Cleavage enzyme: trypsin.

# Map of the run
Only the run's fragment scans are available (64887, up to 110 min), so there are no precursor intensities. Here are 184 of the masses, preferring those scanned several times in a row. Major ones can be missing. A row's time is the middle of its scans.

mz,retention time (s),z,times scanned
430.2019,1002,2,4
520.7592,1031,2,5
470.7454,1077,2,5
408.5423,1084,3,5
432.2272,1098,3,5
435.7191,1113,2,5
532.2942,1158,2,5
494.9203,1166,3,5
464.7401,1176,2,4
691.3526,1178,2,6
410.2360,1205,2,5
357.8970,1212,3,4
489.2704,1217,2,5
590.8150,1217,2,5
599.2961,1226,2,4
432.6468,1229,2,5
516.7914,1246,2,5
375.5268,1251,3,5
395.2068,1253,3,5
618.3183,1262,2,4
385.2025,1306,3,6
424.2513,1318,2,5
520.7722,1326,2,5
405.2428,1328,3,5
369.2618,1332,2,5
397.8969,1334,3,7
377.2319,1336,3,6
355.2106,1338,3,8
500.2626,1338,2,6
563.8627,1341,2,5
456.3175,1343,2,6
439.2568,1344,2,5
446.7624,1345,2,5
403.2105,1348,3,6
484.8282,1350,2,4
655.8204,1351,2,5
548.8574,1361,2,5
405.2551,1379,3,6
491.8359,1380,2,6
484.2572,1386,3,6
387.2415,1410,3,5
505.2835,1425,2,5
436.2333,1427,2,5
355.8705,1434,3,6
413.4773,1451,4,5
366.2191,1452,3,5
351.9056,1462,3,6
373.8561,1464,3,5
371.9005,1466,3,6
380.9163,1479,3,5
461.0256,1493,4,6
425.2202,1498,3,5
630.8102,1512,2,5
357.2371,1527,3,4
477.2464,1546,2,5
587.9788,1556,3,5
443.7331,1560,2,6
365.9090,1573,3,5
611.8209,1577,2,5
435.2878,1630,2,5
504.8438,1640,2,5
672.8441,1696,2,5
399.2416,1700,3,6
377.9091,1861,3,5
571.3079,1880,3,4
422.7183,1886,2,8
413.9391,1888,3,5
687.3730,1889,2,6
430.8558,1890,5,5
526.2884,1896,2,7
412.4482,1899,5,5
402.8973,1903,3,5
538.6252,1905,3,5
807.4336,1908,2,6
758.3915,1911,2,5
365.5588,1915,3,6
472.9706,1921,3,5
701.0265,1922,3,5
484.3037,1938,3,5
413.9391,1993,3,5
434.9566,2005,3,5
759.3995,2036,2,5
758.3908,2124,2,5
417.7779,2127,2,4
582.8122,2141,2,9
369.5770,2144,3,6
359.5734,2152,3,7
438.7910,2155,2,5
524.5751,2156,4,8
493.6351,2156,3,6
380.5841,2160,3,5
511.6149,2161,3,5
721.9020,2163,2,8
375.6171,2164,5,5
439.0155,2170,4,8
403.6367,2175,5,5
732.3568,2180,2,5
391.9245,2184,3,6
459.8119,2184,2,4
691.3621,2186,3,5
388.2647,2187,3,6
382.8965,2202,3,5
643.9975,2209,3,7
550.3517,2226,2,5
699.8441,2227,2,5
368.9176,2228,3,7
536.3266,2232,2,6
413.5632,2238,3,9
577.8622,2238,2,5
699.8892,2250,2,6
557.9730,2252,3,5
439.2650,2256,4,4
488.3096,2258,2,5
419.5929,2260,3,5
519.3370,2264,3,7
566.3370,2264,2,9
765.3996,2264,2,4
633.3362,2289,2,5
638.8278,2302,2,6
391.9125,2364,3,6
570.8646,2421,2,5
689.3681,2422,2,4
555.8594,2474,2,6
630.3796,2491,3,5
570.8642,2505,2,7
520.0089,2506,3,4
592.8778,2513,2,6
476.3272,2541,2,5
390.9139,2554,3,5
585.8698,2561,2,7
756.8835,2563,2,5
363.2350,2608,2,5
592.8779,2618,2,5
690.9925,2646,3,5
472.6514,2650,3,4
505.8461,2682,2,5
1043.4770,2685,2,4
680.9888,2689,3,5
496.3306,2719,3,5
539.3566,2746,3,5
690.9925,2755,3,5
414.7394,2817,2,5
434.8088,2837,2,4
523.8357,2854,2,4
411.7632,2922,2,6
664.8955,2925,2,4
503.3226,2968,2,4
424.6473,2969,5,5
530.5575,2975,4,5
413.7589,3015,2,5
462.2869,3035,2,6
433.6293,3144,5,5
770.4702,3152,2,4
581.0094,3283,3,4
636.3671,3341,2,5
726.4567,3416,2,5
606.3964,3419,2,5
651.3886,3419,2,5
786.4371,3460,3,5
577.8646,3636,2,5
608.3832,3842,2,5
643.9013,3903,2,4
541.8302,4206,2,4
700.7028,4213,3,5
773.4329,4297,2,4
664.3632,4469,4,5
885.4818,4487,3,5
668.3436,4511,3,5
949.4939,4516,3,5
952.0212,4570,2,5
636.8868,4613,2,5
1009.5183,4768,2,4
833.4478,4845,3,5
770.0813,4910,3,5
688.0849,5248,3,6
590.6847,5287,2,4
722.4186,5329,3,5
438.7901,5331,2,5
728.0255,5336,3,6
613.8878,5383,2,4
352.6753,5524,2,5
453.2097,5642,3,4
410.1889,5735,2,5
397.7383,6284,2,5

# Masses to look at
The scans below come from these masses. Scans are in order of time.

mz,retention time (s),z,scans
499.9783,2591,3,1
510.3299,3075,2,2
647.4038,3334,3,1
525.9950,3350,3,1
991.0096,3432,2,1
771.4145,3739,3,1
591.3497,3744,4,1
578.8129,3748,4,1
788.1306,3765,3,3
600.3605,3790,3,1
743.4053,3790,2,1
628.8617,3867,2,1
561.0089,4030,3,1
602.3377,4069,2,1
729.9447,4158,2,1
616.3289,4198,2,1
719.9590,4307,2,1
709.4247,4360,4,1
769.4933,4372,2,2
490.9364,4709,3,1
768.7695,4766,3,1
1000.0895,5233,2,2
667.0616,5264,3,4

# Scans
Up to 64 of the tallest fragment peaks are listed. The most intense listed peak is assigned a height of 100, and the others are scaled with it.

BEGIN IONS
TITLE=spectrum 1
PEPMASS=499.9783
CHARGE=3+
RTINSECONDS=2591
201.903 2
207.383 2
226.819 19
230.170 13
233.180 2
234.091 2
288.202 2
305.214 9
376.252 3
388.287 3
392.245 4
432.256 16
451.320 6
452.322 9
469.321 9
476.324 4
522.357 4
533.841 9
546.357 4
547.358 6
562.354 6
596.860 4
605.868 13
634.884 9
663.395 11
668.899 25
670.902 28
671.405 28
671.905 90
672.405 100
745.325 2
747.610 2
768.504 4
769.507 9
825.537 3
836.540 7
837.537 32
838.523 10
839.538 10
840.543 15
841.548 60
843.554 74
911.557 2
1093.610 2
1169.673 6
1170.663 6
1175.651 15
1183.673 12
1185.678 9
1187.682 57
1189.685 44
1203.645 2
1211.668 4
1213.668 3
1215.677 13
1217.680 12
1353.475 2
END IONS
Shortlist:
#1 (+304.21)-SLK(+304.21)EGSIR (prob. 90%)
Explained peaks: y2+ = 288.202, whole tag = 305.214, b1+ = 392.245, y4+ = 432.256, b3++ = 469.321, b4++ = 533.841, b5++ = 562.354, b6-H2O++ = 596.860, b6++ = 605.868

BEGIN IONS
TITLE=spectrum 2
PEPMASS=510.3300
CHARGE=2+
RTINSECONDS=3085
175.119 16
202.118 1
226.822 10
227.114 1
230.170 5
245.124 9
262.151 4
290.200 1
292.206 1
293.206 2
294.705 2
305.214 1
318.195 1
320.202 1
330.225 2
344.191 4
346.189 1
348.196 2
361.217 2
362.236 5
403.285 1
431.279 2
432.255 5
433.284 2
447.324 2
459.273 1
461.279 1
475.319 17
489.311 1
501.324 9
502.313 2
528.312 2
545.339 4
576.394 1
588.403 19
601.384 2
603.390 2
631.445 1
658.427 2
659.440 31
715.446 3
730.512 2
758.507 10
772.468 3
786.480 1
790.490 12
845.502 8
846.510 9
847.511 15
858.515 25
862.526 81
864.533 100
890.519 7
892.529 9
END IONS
Shortlist:
#1 (+304.21)-GIIAVSR (prob. 99%)
Explained peaks: y1+ = 175.119, y2-NH3+ = 245.124, y2+ = 262.151, whole tag = 305.214, y3-NH3+ = 344.191, y3+ = 361.217, b1+ = 362.236, y4+ = 432.255, a2+ = 447.324, b2+ = 475.319, p-H2O++ = 501.324, y5-NH3+ = 528.312, y5+ = 545.339, b3+ = 588.403, a4+ = 631.445, y6+ = 658.427, b4+ = 659.440, a5+ = 730.512, b5+ = 758.507

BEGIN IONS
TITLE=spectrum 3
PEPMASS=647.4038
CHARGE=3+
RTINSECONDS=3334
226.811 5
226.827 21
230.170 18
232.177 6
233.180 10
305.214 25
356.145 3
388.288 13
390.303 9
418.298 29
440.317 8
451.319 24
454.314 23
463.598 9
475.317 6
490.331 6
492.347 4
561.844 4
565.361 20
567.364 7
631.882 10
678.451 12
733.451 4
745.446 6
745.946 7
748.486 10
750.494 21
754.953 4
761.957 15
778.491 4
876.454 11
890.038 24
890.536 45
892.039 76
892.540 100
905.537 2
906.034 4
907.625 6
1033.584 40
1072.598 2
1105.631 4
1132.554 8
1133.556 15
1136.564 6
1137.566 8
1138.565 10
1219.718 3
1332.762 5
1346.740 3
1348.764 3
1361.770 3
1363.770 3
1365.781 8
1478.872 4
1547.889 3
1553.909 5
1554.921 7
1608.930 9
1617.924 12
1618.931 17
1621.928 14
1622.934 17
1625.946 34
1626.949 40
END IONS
Shortlist:
#1 (+304.21)-IGK(+304.21)PEELNK(+304.21) (prob. 99%)
Explained peaks: whole tag = 305.214, int(PEE) = 356.145, a1+ = 390.303, b1+ = 418.298, y1+ = 451.319, b3++ = 454.314, b2+ = 475.317, y2+ = 565.361, b5++ = 567.364, b6++ = 631.882, y3+ = 678.451, y7++ = 733.451, b8++ = 745.446, b8++ 13C = 745.946, y8++ = 761.957, b3+ = 907.625, y6+ = 1033.584

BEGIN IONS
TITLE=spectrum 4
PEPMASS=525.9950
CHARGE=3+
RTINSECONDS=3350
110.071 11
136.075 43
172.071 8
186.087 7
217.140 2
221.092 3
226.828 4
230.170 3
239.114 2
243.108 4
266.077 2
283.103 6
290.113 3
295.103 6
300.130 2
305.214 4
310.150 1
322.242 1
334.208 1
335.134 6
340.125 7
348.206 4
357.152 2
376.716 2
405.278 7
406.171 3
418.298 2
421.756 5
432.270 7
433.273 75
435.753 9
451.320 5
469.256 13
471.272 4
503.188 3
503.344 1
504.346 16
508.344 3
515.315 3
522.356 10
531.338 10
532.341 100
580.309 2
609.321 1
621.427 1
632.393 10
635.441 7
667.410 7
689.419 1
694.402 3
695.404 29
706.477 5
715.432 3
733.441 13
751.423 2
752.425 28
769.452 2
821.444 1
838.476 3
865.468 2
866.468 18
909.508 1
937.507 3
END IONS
Shortlist:
#1 (+304.21)-LVDTHAIAK(+304.21) (prob. 90%)
Explained peaks: immonium H = 110.071, whole tag = 305.214, b1+ = 418.298, b5++ = 435.753, y1+ = 451.320, b6++ = 471.272, y2-H2O+ = 504.346, y2+ = 522.356, b3+ = 632.393, y3+ = 635.441, y4+ = 706.477, b4-H2O+ = 715.432, b4+ = 733.441

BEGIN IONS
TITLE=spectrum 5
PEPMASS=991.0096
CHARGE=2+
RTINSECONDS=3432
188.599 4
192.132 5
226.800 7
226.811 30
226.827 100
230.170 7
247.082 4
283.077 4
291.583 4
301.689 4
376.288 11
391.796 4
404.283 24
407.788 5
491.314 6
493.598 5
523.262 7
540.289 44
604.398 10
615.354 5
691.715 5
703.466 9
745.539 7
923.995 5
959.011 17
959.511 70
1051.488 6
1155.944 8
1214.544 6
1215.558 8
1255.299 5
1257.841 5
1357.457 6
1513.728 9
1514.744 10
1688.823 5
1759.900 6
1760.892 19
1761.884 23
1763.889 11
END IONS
Shortlist:
#1 (+304.21)-VSLVYGQM(+15.99)NEPPGNR (prob. 90%)
Explained peaks: a1+ = 376.288, b1+ = 404.283, b2+ = 491.314, y5-NH3+ = 523.262, y5+ = 540.289, b3+ = 604.398, b4+ = 703.466, p-CH4SO++ = 959.011, y10-CH4SO+ = 1051.488, y14-CH4SO+ = 1513.728, y14-CH4SO+ 13C = 1514.744

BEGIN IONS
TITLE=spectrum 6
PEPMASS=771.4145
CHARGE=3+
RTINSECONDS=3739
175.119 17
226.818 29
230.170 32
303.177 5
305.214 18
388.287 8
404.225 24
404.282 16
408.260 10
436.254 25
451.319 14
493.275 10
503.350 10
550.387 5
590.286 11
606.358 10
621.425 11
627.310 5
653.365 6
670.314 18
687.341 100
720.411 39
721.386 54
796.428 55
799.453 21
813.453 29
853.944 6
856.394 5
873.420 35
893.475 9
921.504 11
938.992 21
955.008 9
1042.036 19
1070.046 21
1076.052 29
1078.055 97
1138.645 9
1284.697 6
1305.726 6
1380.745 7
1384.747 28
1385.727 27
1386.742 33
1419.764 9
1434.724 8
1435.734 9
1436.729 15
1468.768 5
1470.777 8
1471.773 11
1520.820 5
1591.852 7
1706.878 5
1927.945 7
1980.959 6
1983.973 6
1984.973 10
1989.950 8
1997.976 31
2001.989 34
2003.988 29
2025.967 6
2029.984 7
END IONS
Shortlist:
#1 (+304.21)-MGLDATNK(+304.21)WPGETQR (prob. 99%)
Explained peaks: y1+ = 175.119, y2+ = 303.177, whole tag = 305.214, y3+ = 404.225, a1+ = 408.260, b1+ = 436.254, b2+ = 493.275, y5+ = 590.286, b3+ = 606.358, y8++ = 653.365, y6-NH3+ = 670.314, y6+ = 687.341, b8++ = 720.411, b4+ = 721.386, y11++ = 796.428, b9++ = 813.453, y12++ = 853.944, y7-NH3+ = 856.394, y7+ = 873.420, b6+ = 893.475, y14++ = 938.992, b12++ = 955.008, y8+ = 1305.726, y9+ = 1419.764, y10+ = 1520.820, y11+ = 1591.852, y12+ = 1706.878

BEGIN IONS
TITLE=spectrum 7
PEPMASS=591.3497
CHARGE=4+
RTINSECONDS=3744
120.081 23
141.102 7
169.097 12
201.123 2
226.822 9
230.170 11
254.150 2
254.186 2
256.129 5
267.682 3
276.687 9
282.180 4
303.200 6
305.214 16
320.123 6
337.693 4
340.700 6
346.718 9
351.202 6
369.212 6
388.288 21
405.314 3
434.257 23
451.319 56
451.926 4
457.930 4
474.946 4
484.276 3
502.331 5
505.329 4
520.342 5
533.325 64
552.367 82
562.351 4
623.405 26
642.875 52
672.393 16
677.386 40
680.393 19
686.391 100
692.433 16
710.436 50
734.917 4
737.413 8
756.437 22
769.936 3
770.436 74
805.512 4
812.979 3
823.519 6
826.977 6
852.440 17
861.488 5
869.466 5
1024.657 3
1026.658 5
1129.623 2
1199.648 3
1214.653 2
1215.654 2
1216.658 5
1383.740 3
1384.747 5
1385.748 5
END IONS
Shortlist:
#1 (+304.21)-EVFGDK(+304.21)SPAISATK(+304.21) (prob. 99%)
Explained peaks: immonium F = 120.081, int(PA-CO) = 141.102, int(PA) = 169.097, int(IS) = 201.123, int(SPA) = 256.129, y2-H2O++ = 267.682, y2++ = 276.687, int(PAI) = 282.180, y3-H2O++ = 303.200, whole tag = 305.214, int(FGD) = 320.123, y4-H2O++ = 346.718, int(SPAI) = 369.212, b1+ = 434.257, y1+ = 451.319, int(K(+304.21)S-H2O) = 502.331, a2+ = 505.329, int(K(+304.21)S) = 520.342, b2+ = 533.325, y2+ = 552.367, y3+ = 623.405, b6++ = 642.875, b7-H2O++ = 677.386, b3+ = 680.393, b7++ = 686.391, y4+ = 710.436, b8++ = 734.917, b4+ = 737.413, b9++ = 770.436, y5-H2O+ = 805.512, y5+ = 823.519, b10++ = 826.977, b5+ = 852.440, b11-H2O++ = 861.488

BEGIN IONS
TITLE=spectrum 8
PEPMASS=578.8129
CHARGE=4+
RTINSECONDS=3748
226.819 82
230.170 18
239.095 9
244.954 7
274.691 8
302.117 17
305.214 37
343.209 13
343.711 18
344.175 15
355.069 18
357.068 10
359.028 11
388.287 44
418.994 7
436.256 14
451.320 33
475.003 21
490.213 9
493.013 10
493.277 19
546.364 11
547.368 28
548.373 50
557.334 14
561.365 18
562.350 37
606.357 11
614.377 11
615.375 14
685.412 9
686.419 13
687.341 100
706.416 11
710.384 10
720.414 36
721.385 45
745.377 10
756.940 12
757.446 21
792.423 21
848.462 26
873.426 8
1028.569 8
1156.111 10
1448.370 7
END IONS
The same neutral mass as scan 6, at another charge and at about the same time. Shared peaks include that scan's b1+, b2+, b3+, b4+, b8++, y6+ and y7+.
Shortlist:
#1 (+304.21)-MGLDATNK(+304.21)WPGETQR (prob. 99%)
Explained peaks: whole tag = 305.214, y6++ = 344.175, b1+ = 436.256, b2+ = 493.277, b3+ = 606.357, y6+ = 687.341, y9++ = 710.384, b8++ = 720.414, b4+ = 721.385, b5+ = 792.423, y7+ = 873.426

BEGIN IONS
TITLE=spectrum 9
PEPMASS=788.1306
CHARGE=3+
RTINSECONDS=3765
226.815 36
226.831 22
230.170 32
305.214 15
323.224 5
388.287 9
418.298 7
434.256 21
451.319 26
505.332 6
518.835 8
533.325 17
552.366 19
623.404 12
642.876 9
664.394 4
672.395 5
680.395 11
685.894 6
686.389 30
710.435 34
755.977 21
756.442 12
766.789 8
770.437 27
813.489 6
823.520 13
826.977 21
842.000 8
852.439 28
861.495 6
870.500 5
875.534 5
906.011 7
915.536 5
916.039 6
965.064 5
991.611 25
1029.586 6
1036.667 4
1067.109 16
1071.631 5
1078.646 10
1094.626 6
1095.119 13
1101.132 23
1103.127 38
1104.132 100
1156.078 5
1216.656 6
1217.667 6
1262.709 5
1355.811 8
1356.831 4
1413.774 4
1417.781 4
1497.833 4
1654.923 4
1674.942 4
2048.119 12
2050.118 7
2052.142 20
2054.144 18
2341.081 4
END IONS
The same neutral mass as scan 7, at another charge and at about the same time. Recurring here: that scan's b7++, b9++, b10++, y1+, y2+, y3+, y4+ and y5+.
Shortlist:
#1 (+304.21)-EVFGDK(+304.21)SPAISATK(+304.21) (prob. 99%)
Explained peaks: whole tag = 305.214, b1+ = 434.256, y1+ = 451.319, a2+ = 505.332, b2+ = 533.325, y2+ = 552.366, y3+ = 623.404, b6++ = 642.876, b3+ = 680.395, b7++ = 686.389, y4+ = 710.435, y9++ = 755.977, b9++ = 770.437, y10++ = 813.489, y5+ = 823.520, b10++ = 826.977, y11++ = 842.000, b5+ = 852.439, b11-H2O++ = 861.495, b11++ = 870.500, b12++ = 906.011, y12++ = 915.536, y12++ 13C = 916.039, y13++ = 965.064, y7+ = 991.611, y8+ = 1078.646

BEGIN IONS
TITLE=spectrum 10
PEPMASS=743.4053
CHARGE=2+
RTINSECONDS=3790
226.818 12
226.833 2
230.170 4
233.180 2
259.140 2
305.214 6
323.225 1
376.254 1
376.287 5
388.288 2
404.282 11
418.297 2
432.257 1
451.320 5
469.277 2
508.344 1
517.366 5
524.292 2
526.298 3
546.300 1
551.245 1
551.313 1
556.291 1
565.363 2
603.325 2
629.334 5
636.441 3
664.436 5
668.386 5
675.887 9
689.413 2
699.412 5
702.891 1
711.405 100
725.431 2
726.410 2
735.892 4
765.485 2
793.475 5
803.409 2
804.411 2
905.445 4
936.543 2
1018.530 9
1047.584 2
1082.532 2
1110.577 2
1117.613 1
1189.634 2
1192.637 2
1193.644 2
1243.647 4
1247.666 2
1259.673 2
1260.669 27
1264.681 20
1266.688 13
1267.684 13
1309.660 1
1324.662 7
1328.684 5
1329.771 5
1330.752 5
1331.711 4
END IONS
Shortlist:
#1 (+304.21)-VLFEM(+15.99)NGVTR (prob. 90%)
Explained peaks: y2-NH3+ = 259.140, whole tag = 305.214, a1+ = 376.287, b1+ = 404.282, y4+ = 432.257, b2+ = 517.366, y5+ = 546.300, y6-CH4SO+ = 629.334, a3+ = 636.441, b3+ = 664.436, p-CH4SO++ = 711.405, a4+ = 765.485, b4+ = 793.475, y8-CH4SO+ = 905.445, y9-CH4SO+ = 1018.530, b7-CH4SO+ = 1047.584, y9+ = 1082.532, b8-H2O+ = 1192.637, b8-H2O+ 13C = 1193.644

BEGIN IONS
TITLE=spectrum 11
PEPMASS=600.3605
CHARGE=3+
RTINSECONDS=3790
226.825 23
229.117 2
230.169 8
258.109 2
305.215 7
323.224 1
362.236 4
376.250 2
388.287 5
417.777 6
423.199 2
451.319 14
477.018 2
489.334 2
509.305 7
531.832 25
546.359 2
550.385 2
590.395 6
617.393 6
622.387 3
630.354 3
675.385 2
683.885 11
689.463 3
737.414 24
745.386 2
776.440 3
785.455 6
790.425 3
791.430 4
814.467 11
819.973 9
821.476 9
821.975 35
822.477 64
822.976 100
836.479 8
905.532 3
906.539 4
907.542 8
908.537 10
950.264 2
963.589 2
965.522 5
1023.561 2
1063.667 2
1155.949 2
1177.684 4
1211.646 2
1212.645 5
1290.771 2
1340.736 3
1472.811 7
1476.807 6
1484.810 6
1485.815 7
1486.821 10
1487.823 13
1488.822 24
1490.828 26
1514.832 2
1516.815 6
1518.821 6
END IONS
Shortlist:
#1 (+304.21)-GFIDVEQVRK(+304.21) (prob. 99%)
Explained peaks: whole tag = 305.215, b1+ = 362.236, y4++ = 417.777, y1+ = 451.319, b2+ = 509.305, y6++ = 531.832, y2-NH3+ = 590.395, b3+ = 622.387, y3-NH3+ = 689.463, b4+ = 737.414, b5+ = 836.479, y5+ = 963.589, b6+ = 965.522, y7+ = 1177.684, y8+ = 1290.771

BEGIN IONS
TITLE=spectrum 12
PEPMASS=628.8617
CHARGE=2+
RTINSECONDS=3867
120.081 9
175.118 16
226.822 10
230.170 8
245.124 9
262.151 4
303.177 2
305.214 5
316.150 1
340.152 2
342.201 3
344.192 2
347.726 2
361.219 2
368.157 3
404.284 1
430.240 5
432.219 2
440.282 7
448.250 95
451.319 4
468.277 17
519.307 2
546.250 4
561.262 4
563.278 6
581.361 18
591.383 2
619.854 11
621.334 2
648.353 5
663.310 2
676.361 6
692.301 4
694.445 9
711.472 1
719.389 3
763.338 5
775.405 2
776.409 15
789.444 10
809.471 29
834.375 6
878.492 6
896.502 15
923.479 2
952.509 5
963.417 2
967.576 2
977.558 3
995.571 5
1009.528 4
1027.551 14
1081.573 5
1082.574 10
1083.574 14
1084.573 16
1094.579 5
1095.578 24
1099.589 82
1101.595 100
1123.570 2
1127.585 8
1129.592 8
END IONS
Shortlist:
#1 (+304.21)-YLLDSVSR (prob. 99%)
Explained peaks: y1+ = 175.118, y2-NH3+ = 245.124, y2+ = 262.151, whole tag = 305.214, int(LDS) = 316.150, int(LLD) = 342.201, y3-NH3+ = 344.192, y3+ = 361.219, y4-H2O+ = 430.240, a1+ = 440.282, y4+ = 448.250, b1+ = 468.277, y5-NH3+ = 546.250, y5+ = 563.278, b2+ = 581.361, p-H2O++ = 619.854, y6+ = 676.361, b3+ = 694.445, y7+ = 789.444, b4+ = 809.471, b5-H2O+ = 878.492, b5+ = 896.502, a6+ = 967.576, b6-H2O+ = 977.558, b6+ = 995.571
Apparently also in the isolation window: (+304.21)-VDEAGFEAAMEEQR, charge 3, m/z 629.30; its peaks: y2+ = 303.177, y3+ = 432.219, b2+ = 519.307, y4+ = 561.262, b3+ = 648.353, y5+ = 692.301, b4+ = 719.389, y6+ = 763.338, b5+ = 776.409, y7+ = 834.375, b6+ = 923.479, y8+ = 963.417

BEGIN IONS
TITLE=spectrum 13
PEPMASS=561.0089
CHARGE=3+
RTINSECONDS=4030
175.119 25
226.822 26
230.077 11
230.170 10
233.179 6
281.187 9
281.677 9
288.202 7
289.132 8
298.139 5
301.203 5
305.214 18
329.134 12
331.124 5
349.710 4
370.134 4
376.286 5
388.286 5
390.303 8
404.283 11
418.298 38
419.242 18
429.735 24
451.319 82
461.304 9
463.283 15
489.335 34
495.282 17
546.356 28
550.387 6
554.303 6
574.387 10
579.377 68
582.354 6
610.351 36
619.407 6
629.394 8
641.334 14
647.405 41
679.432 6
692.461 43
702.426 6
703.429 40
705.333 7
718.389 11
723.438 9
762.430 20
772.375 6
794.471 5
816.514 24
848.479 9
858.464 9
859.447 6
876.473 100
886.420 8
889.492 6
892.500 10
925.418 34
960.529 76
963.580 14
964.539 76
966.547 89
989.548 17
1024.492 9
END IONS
Shortlist:
#1 (+304.21)-LAGTN(+0.98)NILQK(+304.21) (prob. 95%)
Explained peaks: y2-NH3++ = 281.677, whole tag = 305.214, int(TN(+0.98)N) = 331.124, a1+ = 390.303, b1+ = 418.298, y1+ = 451.319, b2+ = 489.335, b3+ = 546.356, y2+ = 579.377, a4+ = 619.407, b4-H2O+ = 629.394, b4+ = 647.405, y3+ = 692.461, b5+ = 762.430, a6+ = 848.479, b6-H2O+ = 858.464, b6-NH3+ = 859.447, b6+ = 876.473, b7+ = 989.548

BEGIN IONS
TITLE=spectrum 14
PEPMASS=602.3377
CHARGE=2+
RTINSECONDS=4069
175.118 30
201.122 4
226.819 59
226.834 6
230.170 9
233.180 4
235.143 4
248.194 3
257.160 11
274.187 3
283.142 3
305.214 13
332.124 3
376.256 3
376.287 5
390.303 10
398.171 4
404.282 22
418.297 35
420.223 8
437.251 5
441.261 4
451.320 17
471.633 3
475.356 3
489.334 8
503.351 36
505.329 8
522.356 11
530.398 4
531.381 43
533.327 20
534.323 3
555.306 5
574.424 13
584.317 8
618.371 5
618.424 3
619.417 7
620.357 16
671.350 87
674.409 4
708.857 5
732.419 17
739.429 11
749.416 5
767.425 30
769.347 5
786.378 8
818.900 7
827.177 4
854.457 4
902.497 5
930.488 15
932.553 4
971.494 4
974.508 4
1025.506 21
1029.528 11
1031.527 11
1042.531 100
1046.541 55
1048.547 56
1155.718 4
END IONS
Shortlist:
#1 (+304.21)-LDSFYVR (prob. 99%)
Explained peaks: y1+ = 175.118, y2-NH3+ = 257.160, y2+ = 274.187, whole tag = 305.214, a1+ = 390.303, int(SFY) = 398.171, b1+ = 418.297, y3-NH3+ = 420.223, y3+ = 437.251, a2+ = 505.329, b2+ = 533.327, y4+ = 584.317, b3+ = 620.357, y5+ = 671.350, a4+ = 739.429, b4-H2O+ = 749.416, b4+ = 767.425, y6-NH3+ = 769.347, y6+ = 786.378, a5+ = 902.497, b5+ = 930.488

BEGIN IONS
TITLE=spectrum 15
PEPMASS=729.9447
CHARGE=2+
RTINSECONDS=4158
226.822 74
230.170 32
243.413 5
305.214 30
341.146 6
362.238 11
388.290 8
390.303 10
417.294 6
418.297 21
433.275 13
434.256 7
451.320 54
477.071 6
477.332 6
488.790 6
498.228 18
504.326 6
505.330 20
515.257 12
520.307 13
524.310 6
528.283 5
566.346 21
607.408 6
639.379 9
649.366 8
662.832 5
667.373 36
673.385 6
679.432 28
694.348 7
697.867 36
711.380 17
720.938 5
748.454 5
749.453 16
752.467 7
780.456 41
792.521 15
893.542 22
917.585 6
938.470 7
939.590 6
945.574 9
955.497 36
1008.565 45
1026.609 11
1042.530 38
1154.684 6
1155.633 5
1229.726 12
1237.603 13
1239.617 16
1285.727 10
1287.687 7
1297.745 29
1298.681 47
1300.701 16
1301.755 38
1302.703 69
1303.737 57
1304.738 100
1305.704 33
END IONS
Shortlist:
#1 (+304.21)-GASFIIDK(+304.21) (prob. 99%)
Explained peaks: whole tag = 305.214, b1+ = 362.238, b2+ = 433.275, y1+ = 451.320, b3+ = 520.307, y2+ = 566.346, a4+ = 639.379, b4-H2O+ = 649.366, b4+ = 667.373, y3+ = 679.432, p-H2O++ = 720.938, a5+ = 752.467, b5+ = 780.456, y4+ = 792.521, b6+ = 893.542, y5+ = 939.590, b7+ = 1008.565, y6+ = 1026.609
Apparently also in the isolation window: (+304.21)-LSPFPVPNER, charge 2, m/z 730.41; its peaks: b2+ = 505.330, y4+ = 515.257, y6+ = 711.380, b4+ = 749.453, b6+ = 945.574, y8+ = 955.497, y9+ = 1042.530

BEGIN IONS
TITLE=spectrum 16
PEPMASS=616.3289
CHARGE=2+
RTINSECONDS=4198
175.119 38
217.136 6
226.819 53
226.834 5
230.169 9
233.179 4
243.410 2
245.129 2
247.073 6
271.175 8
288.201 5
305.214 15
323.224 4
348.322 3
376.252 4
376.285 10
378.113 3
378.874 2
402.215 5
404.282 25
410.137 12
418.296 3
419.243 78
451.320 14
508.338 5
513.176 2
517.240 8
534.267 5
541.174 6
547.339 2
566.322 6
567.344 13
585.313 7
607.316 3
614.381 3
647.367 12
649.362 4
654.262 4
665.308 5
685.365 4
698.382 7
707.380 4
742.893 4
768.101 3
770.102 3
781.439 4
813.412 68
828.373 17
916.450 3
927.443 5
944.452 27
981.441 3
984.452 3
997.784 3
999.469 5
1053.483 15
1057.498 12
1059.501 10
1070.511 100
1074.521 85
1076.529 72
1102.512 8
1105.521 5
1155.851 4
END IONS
Shortlist:
#1 (+304.21)-VYMDMIR (prob. 99%)
Explained peaks: y1+ = 175.119, y2-NH3+ = 271.175, y2+ = 288.201, whole tag = 305.214, a1+ = 376.285, int(MDM) = 378.113, y3-NH3+ = 402.215, b1+ = 404.282, int(YMD) = 410.137, y3+ = 419.243, y4-NH3+ = 517.240, y4+ = 534.267, int(YMDM) = 541.174, b2+ = 567.344, p-H2O++ = 607.316, y5+ = 665.308, b3+ = 698.382, b4+ = 813.412, y6+ = 828.373, b5+ = 944.452

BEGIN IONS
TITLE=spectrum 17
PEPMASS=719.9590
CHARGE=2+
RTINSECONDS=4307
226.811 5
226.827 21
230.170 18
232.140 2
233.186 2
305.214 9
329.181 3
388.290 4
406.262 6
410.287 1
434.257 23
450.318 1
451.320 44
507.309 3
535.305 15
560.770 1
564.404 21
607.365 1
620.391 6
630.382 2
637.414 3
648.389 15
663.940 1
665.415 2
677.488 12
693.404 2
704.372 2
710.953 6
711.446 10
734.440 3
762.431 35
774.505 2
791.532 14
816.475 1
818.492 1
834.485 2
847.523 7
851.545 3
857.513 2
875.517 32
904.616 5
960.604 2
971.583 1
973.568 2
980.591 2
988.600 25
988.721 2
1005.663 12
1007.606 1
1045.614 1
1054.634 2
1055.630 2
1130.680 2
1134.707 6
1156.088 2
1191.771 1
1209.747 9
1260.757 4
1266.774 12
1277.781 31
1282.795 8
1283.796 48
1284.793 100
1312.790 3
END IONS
Shortlist:
#1 (+304.21)-ETLNLLK(+304.21) (prob. 99%)
Explained peaks: whole tag = 305.214, int(TLN) = 329.181, a1+ = 406.262, b1+ = 434.257, y1+ = 451.320, a2+ = 507.309, b2+ = 535.305, y2+ = 564.404, a3+ = 620.391, b3-H2O+ = 630.382, b3+ = 648.389, y3+ = 677.488, p-H2O++ = 710.953, p-NH3++ = 711.446, a4+ = 734.440, b4+ = 762.431, y4-NH3+ = 774.505, y4+ = 791.532, a5+ = 847.523, b5-H2O+ = 857.513, b5+ = 875.517, y5+ = 904.616, a6+ = 960.604, b6-NH3+ = 971.583, b6+ = 988.600, y6+ = 1005.663

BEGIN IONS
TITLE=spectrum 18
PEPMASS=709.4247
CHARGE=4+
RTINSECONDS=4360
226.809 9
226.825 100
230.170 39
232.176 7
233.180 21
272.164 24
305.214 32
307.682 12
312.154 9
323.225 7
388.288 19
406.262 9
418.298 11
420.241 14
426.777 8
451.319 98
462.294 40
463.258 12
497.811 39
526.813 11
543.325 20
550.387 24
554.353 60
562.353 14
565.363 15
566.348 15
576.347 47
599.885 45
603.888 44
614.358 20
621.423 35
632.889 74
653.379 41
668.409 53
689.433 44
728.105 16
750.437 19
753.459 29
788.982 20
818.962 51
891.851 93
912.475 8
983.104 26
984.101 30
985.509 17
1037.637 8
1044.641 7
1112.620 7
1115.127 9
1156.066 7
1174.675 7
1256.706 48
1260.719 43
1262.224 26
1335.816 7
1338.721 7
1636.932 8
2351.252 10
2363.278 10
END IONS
Shortlist:
#1 (+304.21)-DK(+304.21)AALVEWDLK(+304.21)SDK(+304.21) (prob. 99%)
Explained peaks: whole tag = 305.214, b1+ = 420.241, b2++ = 426.777, y1+ = 451.319, b3++ = 462.294, b4++ = 497.811, b5++ = 554.353, y2+ = 566.348, y5++ = 599.885, b6++ = 603.888, y10+++ = 614.358, y3+ = 653.379, b7++ = 668.409, b11+++ = 728.105, y7++ = 750.437, b9++ = 818.962, b7+ = 1335.816

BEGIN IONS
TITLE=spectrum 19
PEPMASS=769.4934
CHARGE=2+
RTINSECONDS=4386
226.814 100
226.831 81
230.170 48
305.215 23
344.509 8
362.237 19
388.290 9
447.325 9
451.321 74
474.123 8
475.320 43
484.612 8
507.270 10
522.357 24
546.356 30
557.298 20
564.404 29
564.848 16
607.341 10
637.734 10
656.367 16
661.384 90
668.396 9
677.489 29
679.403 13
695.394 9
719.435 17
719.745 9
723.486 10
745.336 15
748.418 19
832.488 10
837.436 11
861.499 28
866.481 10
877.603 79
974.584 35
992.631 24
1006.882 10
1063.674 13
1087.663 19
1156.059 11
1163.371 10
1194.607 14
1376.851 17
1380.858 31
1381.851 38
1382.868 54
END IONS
Shortlist: unassigned

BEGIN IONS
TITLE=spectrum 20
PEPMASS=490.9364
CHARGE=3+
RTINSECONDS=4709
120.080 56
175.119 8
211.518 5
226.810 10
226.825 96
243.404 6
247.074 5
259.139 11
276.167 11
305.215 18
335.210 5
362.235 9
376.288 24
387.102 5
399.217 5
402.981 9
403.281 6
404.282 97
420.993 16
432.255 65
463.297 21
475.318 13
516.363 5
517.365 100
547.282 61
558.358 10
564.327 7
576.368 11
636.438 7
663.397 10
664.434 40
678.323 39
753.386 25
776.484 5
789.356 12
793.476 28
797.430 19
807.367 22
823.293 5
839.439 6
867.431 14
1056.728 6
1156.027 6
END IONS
Compared with scan 10, the neutral mass is about 15.01 Da lighter. Recurring here: scan 10's b1+, b2+, b3+, b4+ and y4+.
Shortlist:
#1 (+304.21)-VLFEMN(+0.98)GVTR (prob. 99%)
Explained peaks: immonium F = 120.080, y1+ = 175.119, int(MN(+0.98)) = 247.074, y2-NH3+ = 259.139, y2+ = 276.167, whole tag = 305.215, a1+ = 376.288, b1+ = 404.282, y4+ = 432.255, b2+ = 517.365, y5+ = 547.282, a3+ = 636.438, b3+ = 664.434, y6+ = 678.323, y7-H2O+ = 789.356, b4+ = 793.476, y7+ = 807.367

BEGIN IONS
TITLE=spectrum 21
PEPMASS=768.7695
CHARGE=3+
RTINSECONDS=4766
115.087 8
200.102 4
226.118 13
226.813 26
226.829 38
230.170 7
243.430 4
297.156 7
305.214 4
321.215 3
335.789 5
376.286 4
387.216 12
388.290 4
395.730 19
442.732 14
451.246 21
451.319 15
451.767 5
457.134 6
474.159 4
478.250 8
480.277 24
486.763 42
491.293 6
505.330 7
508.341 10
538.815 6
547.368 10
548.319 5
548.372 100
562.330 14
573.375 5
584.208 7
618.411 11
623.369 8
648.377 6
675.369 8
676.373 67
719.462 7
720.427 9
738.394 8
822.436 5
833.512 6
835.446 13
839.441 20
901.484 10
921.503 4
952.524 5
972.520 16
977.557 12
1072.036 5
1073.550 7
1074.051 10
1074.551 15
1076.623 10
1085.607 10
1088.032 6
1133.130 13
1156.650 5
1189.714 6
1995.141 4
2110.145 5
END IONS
Shortlist:
#1 (+304.21)-TVLTNSGVLYITDDGK(+304.21) (prob. 99%)
Explained peaks: whole tag = 305.214, y1+ = 451.319, b2+ = 505.330, y2+ = 508.341, b3+ = 618.411, y3+ = 623.369, b4+ = 719.462, y4+ = 738.394, y5+ = 839.441, y6+ = 952.524, b7+ = 977.557, b8+ = 1076.623, b9+ = 1189.714

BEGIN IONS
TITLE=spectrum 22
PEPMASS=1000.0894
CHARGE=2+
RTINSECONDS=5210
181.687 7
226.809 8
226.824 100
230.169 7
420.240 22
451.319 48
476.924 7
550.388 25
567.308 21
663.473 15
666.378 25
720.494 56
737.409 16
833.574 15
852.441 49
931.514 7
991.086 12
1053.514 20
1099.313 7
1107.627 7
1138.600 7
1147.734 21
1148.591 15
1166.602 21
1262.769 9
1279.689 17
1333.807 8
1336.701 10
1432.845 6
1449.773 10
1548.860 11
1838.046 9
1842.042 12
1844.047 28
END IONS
Shortlist:
#1 (+304.21)-DFVADGGSLIGLVK(+304.21) (prob. 99%)
Explained peaks: b1+ = 420.240, y1+ = 451.319, y2+ = 550.388, b2+ = 567.308, y3+ = 663.473, b3+ = 666.378, y4+ = 720.494, b4+ = 737.409, y5+ = 833.574, b5+ = 852.441, p-H2O++ = 991.086, b8+ = 1053.514, a9+ = 1138.600, y9+ = 1147.734, b9-H2O+ = 1148.591, b9+ = 1166.602, y10+ = 1262.769, b10+ = 1279.689, y11+ = 1333.807, b11+ = 1336.701, b12+ = 1449.773, b13+ = 1548.860

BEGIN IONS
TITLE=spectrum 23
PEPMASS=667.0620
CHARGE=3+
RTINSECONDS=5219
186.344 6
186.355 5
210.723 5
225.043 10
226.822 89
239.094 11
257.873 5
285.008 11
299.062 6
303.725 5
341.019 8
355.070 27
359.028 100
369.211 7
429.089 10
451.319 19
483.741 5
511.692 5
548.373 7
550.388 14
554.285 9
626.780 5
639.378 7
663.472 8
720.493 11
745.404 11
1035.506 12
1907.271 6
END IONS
Same neutral mass as scan 22, in a different charge state and at about the same time. Recurring here: scan 22's y1+, y2+, y3+ and y4+.
Shortlist:
#1 (+304.21)-DFVADGGSLIGLVK(+304.21) (prob. 90%)
Explained peaks: y1+ = 451.319, y2+ = 550.388, y3+ = 663.472, y4+ = 720.493, b8-H2O+ = 1035.506

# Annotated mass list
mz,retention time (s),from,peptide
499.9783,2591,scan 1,(+304.21)-SLK(+304.21)EGSIR
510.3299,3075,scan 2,(+304.21)-GIIAVSR
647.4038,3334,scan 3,(+304.21)-IGK(+304.21)PEELNK(+304.21)
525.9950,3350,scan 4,(+304.21)-LVDTHAIAK(+304.21)
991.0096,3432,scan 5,(+304.21)-VSLVYGQM(+15.99)NEPPGNR
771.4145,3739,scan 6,(+304.21)-MGLDATNK(+304.21)WPGETQR
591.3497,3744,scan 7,(+304.21)-EVFGDK(+304.21)SPAISATK(+304.21)
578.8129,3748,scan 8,(+304.21)-MGLDATNK(+304.21)WPGETQR
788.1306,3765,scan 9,(+304.21)-EVFGDK(+304.21)SPAISATK(+304.21)
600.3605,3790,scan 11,(+304.21)-GFIDVEQVRK(+304.21)
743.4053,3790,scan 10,(+304.21)-VLFEM(+15.99)NGVTR
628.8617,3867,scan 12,(+304.21)-YLLDSVSR
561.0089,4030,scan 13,(+304.21)-LAGTN(+0.98)NILQK(+304.21)
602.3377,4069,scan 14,(+304.21)-LDSFYVR
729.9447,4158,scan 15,(+304.21)-GASFIIDK(+304.21)
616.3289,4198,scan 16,(+304.21)-VYMDMIR
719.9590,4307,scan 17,(+304.21)-ETLNLLK(+304.21)
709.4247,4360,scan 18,(+304.21)-DK(+304.21)AALVEWDLK(+304.21)SDK(+304.21)
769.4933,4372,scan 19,unassigned
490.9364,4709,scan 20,(+304.21)-VLFEMN(+0.98)GVTR
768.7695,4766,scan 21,(+304.21)-TVLTNSGVLYITDDGK(+304.21)
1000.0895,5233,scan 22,(+304.21)-DFVADGGSLIGLVK(+304.21)
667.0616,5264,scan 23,(+304.21)-DFVADGGSLIGLVK(+304.21)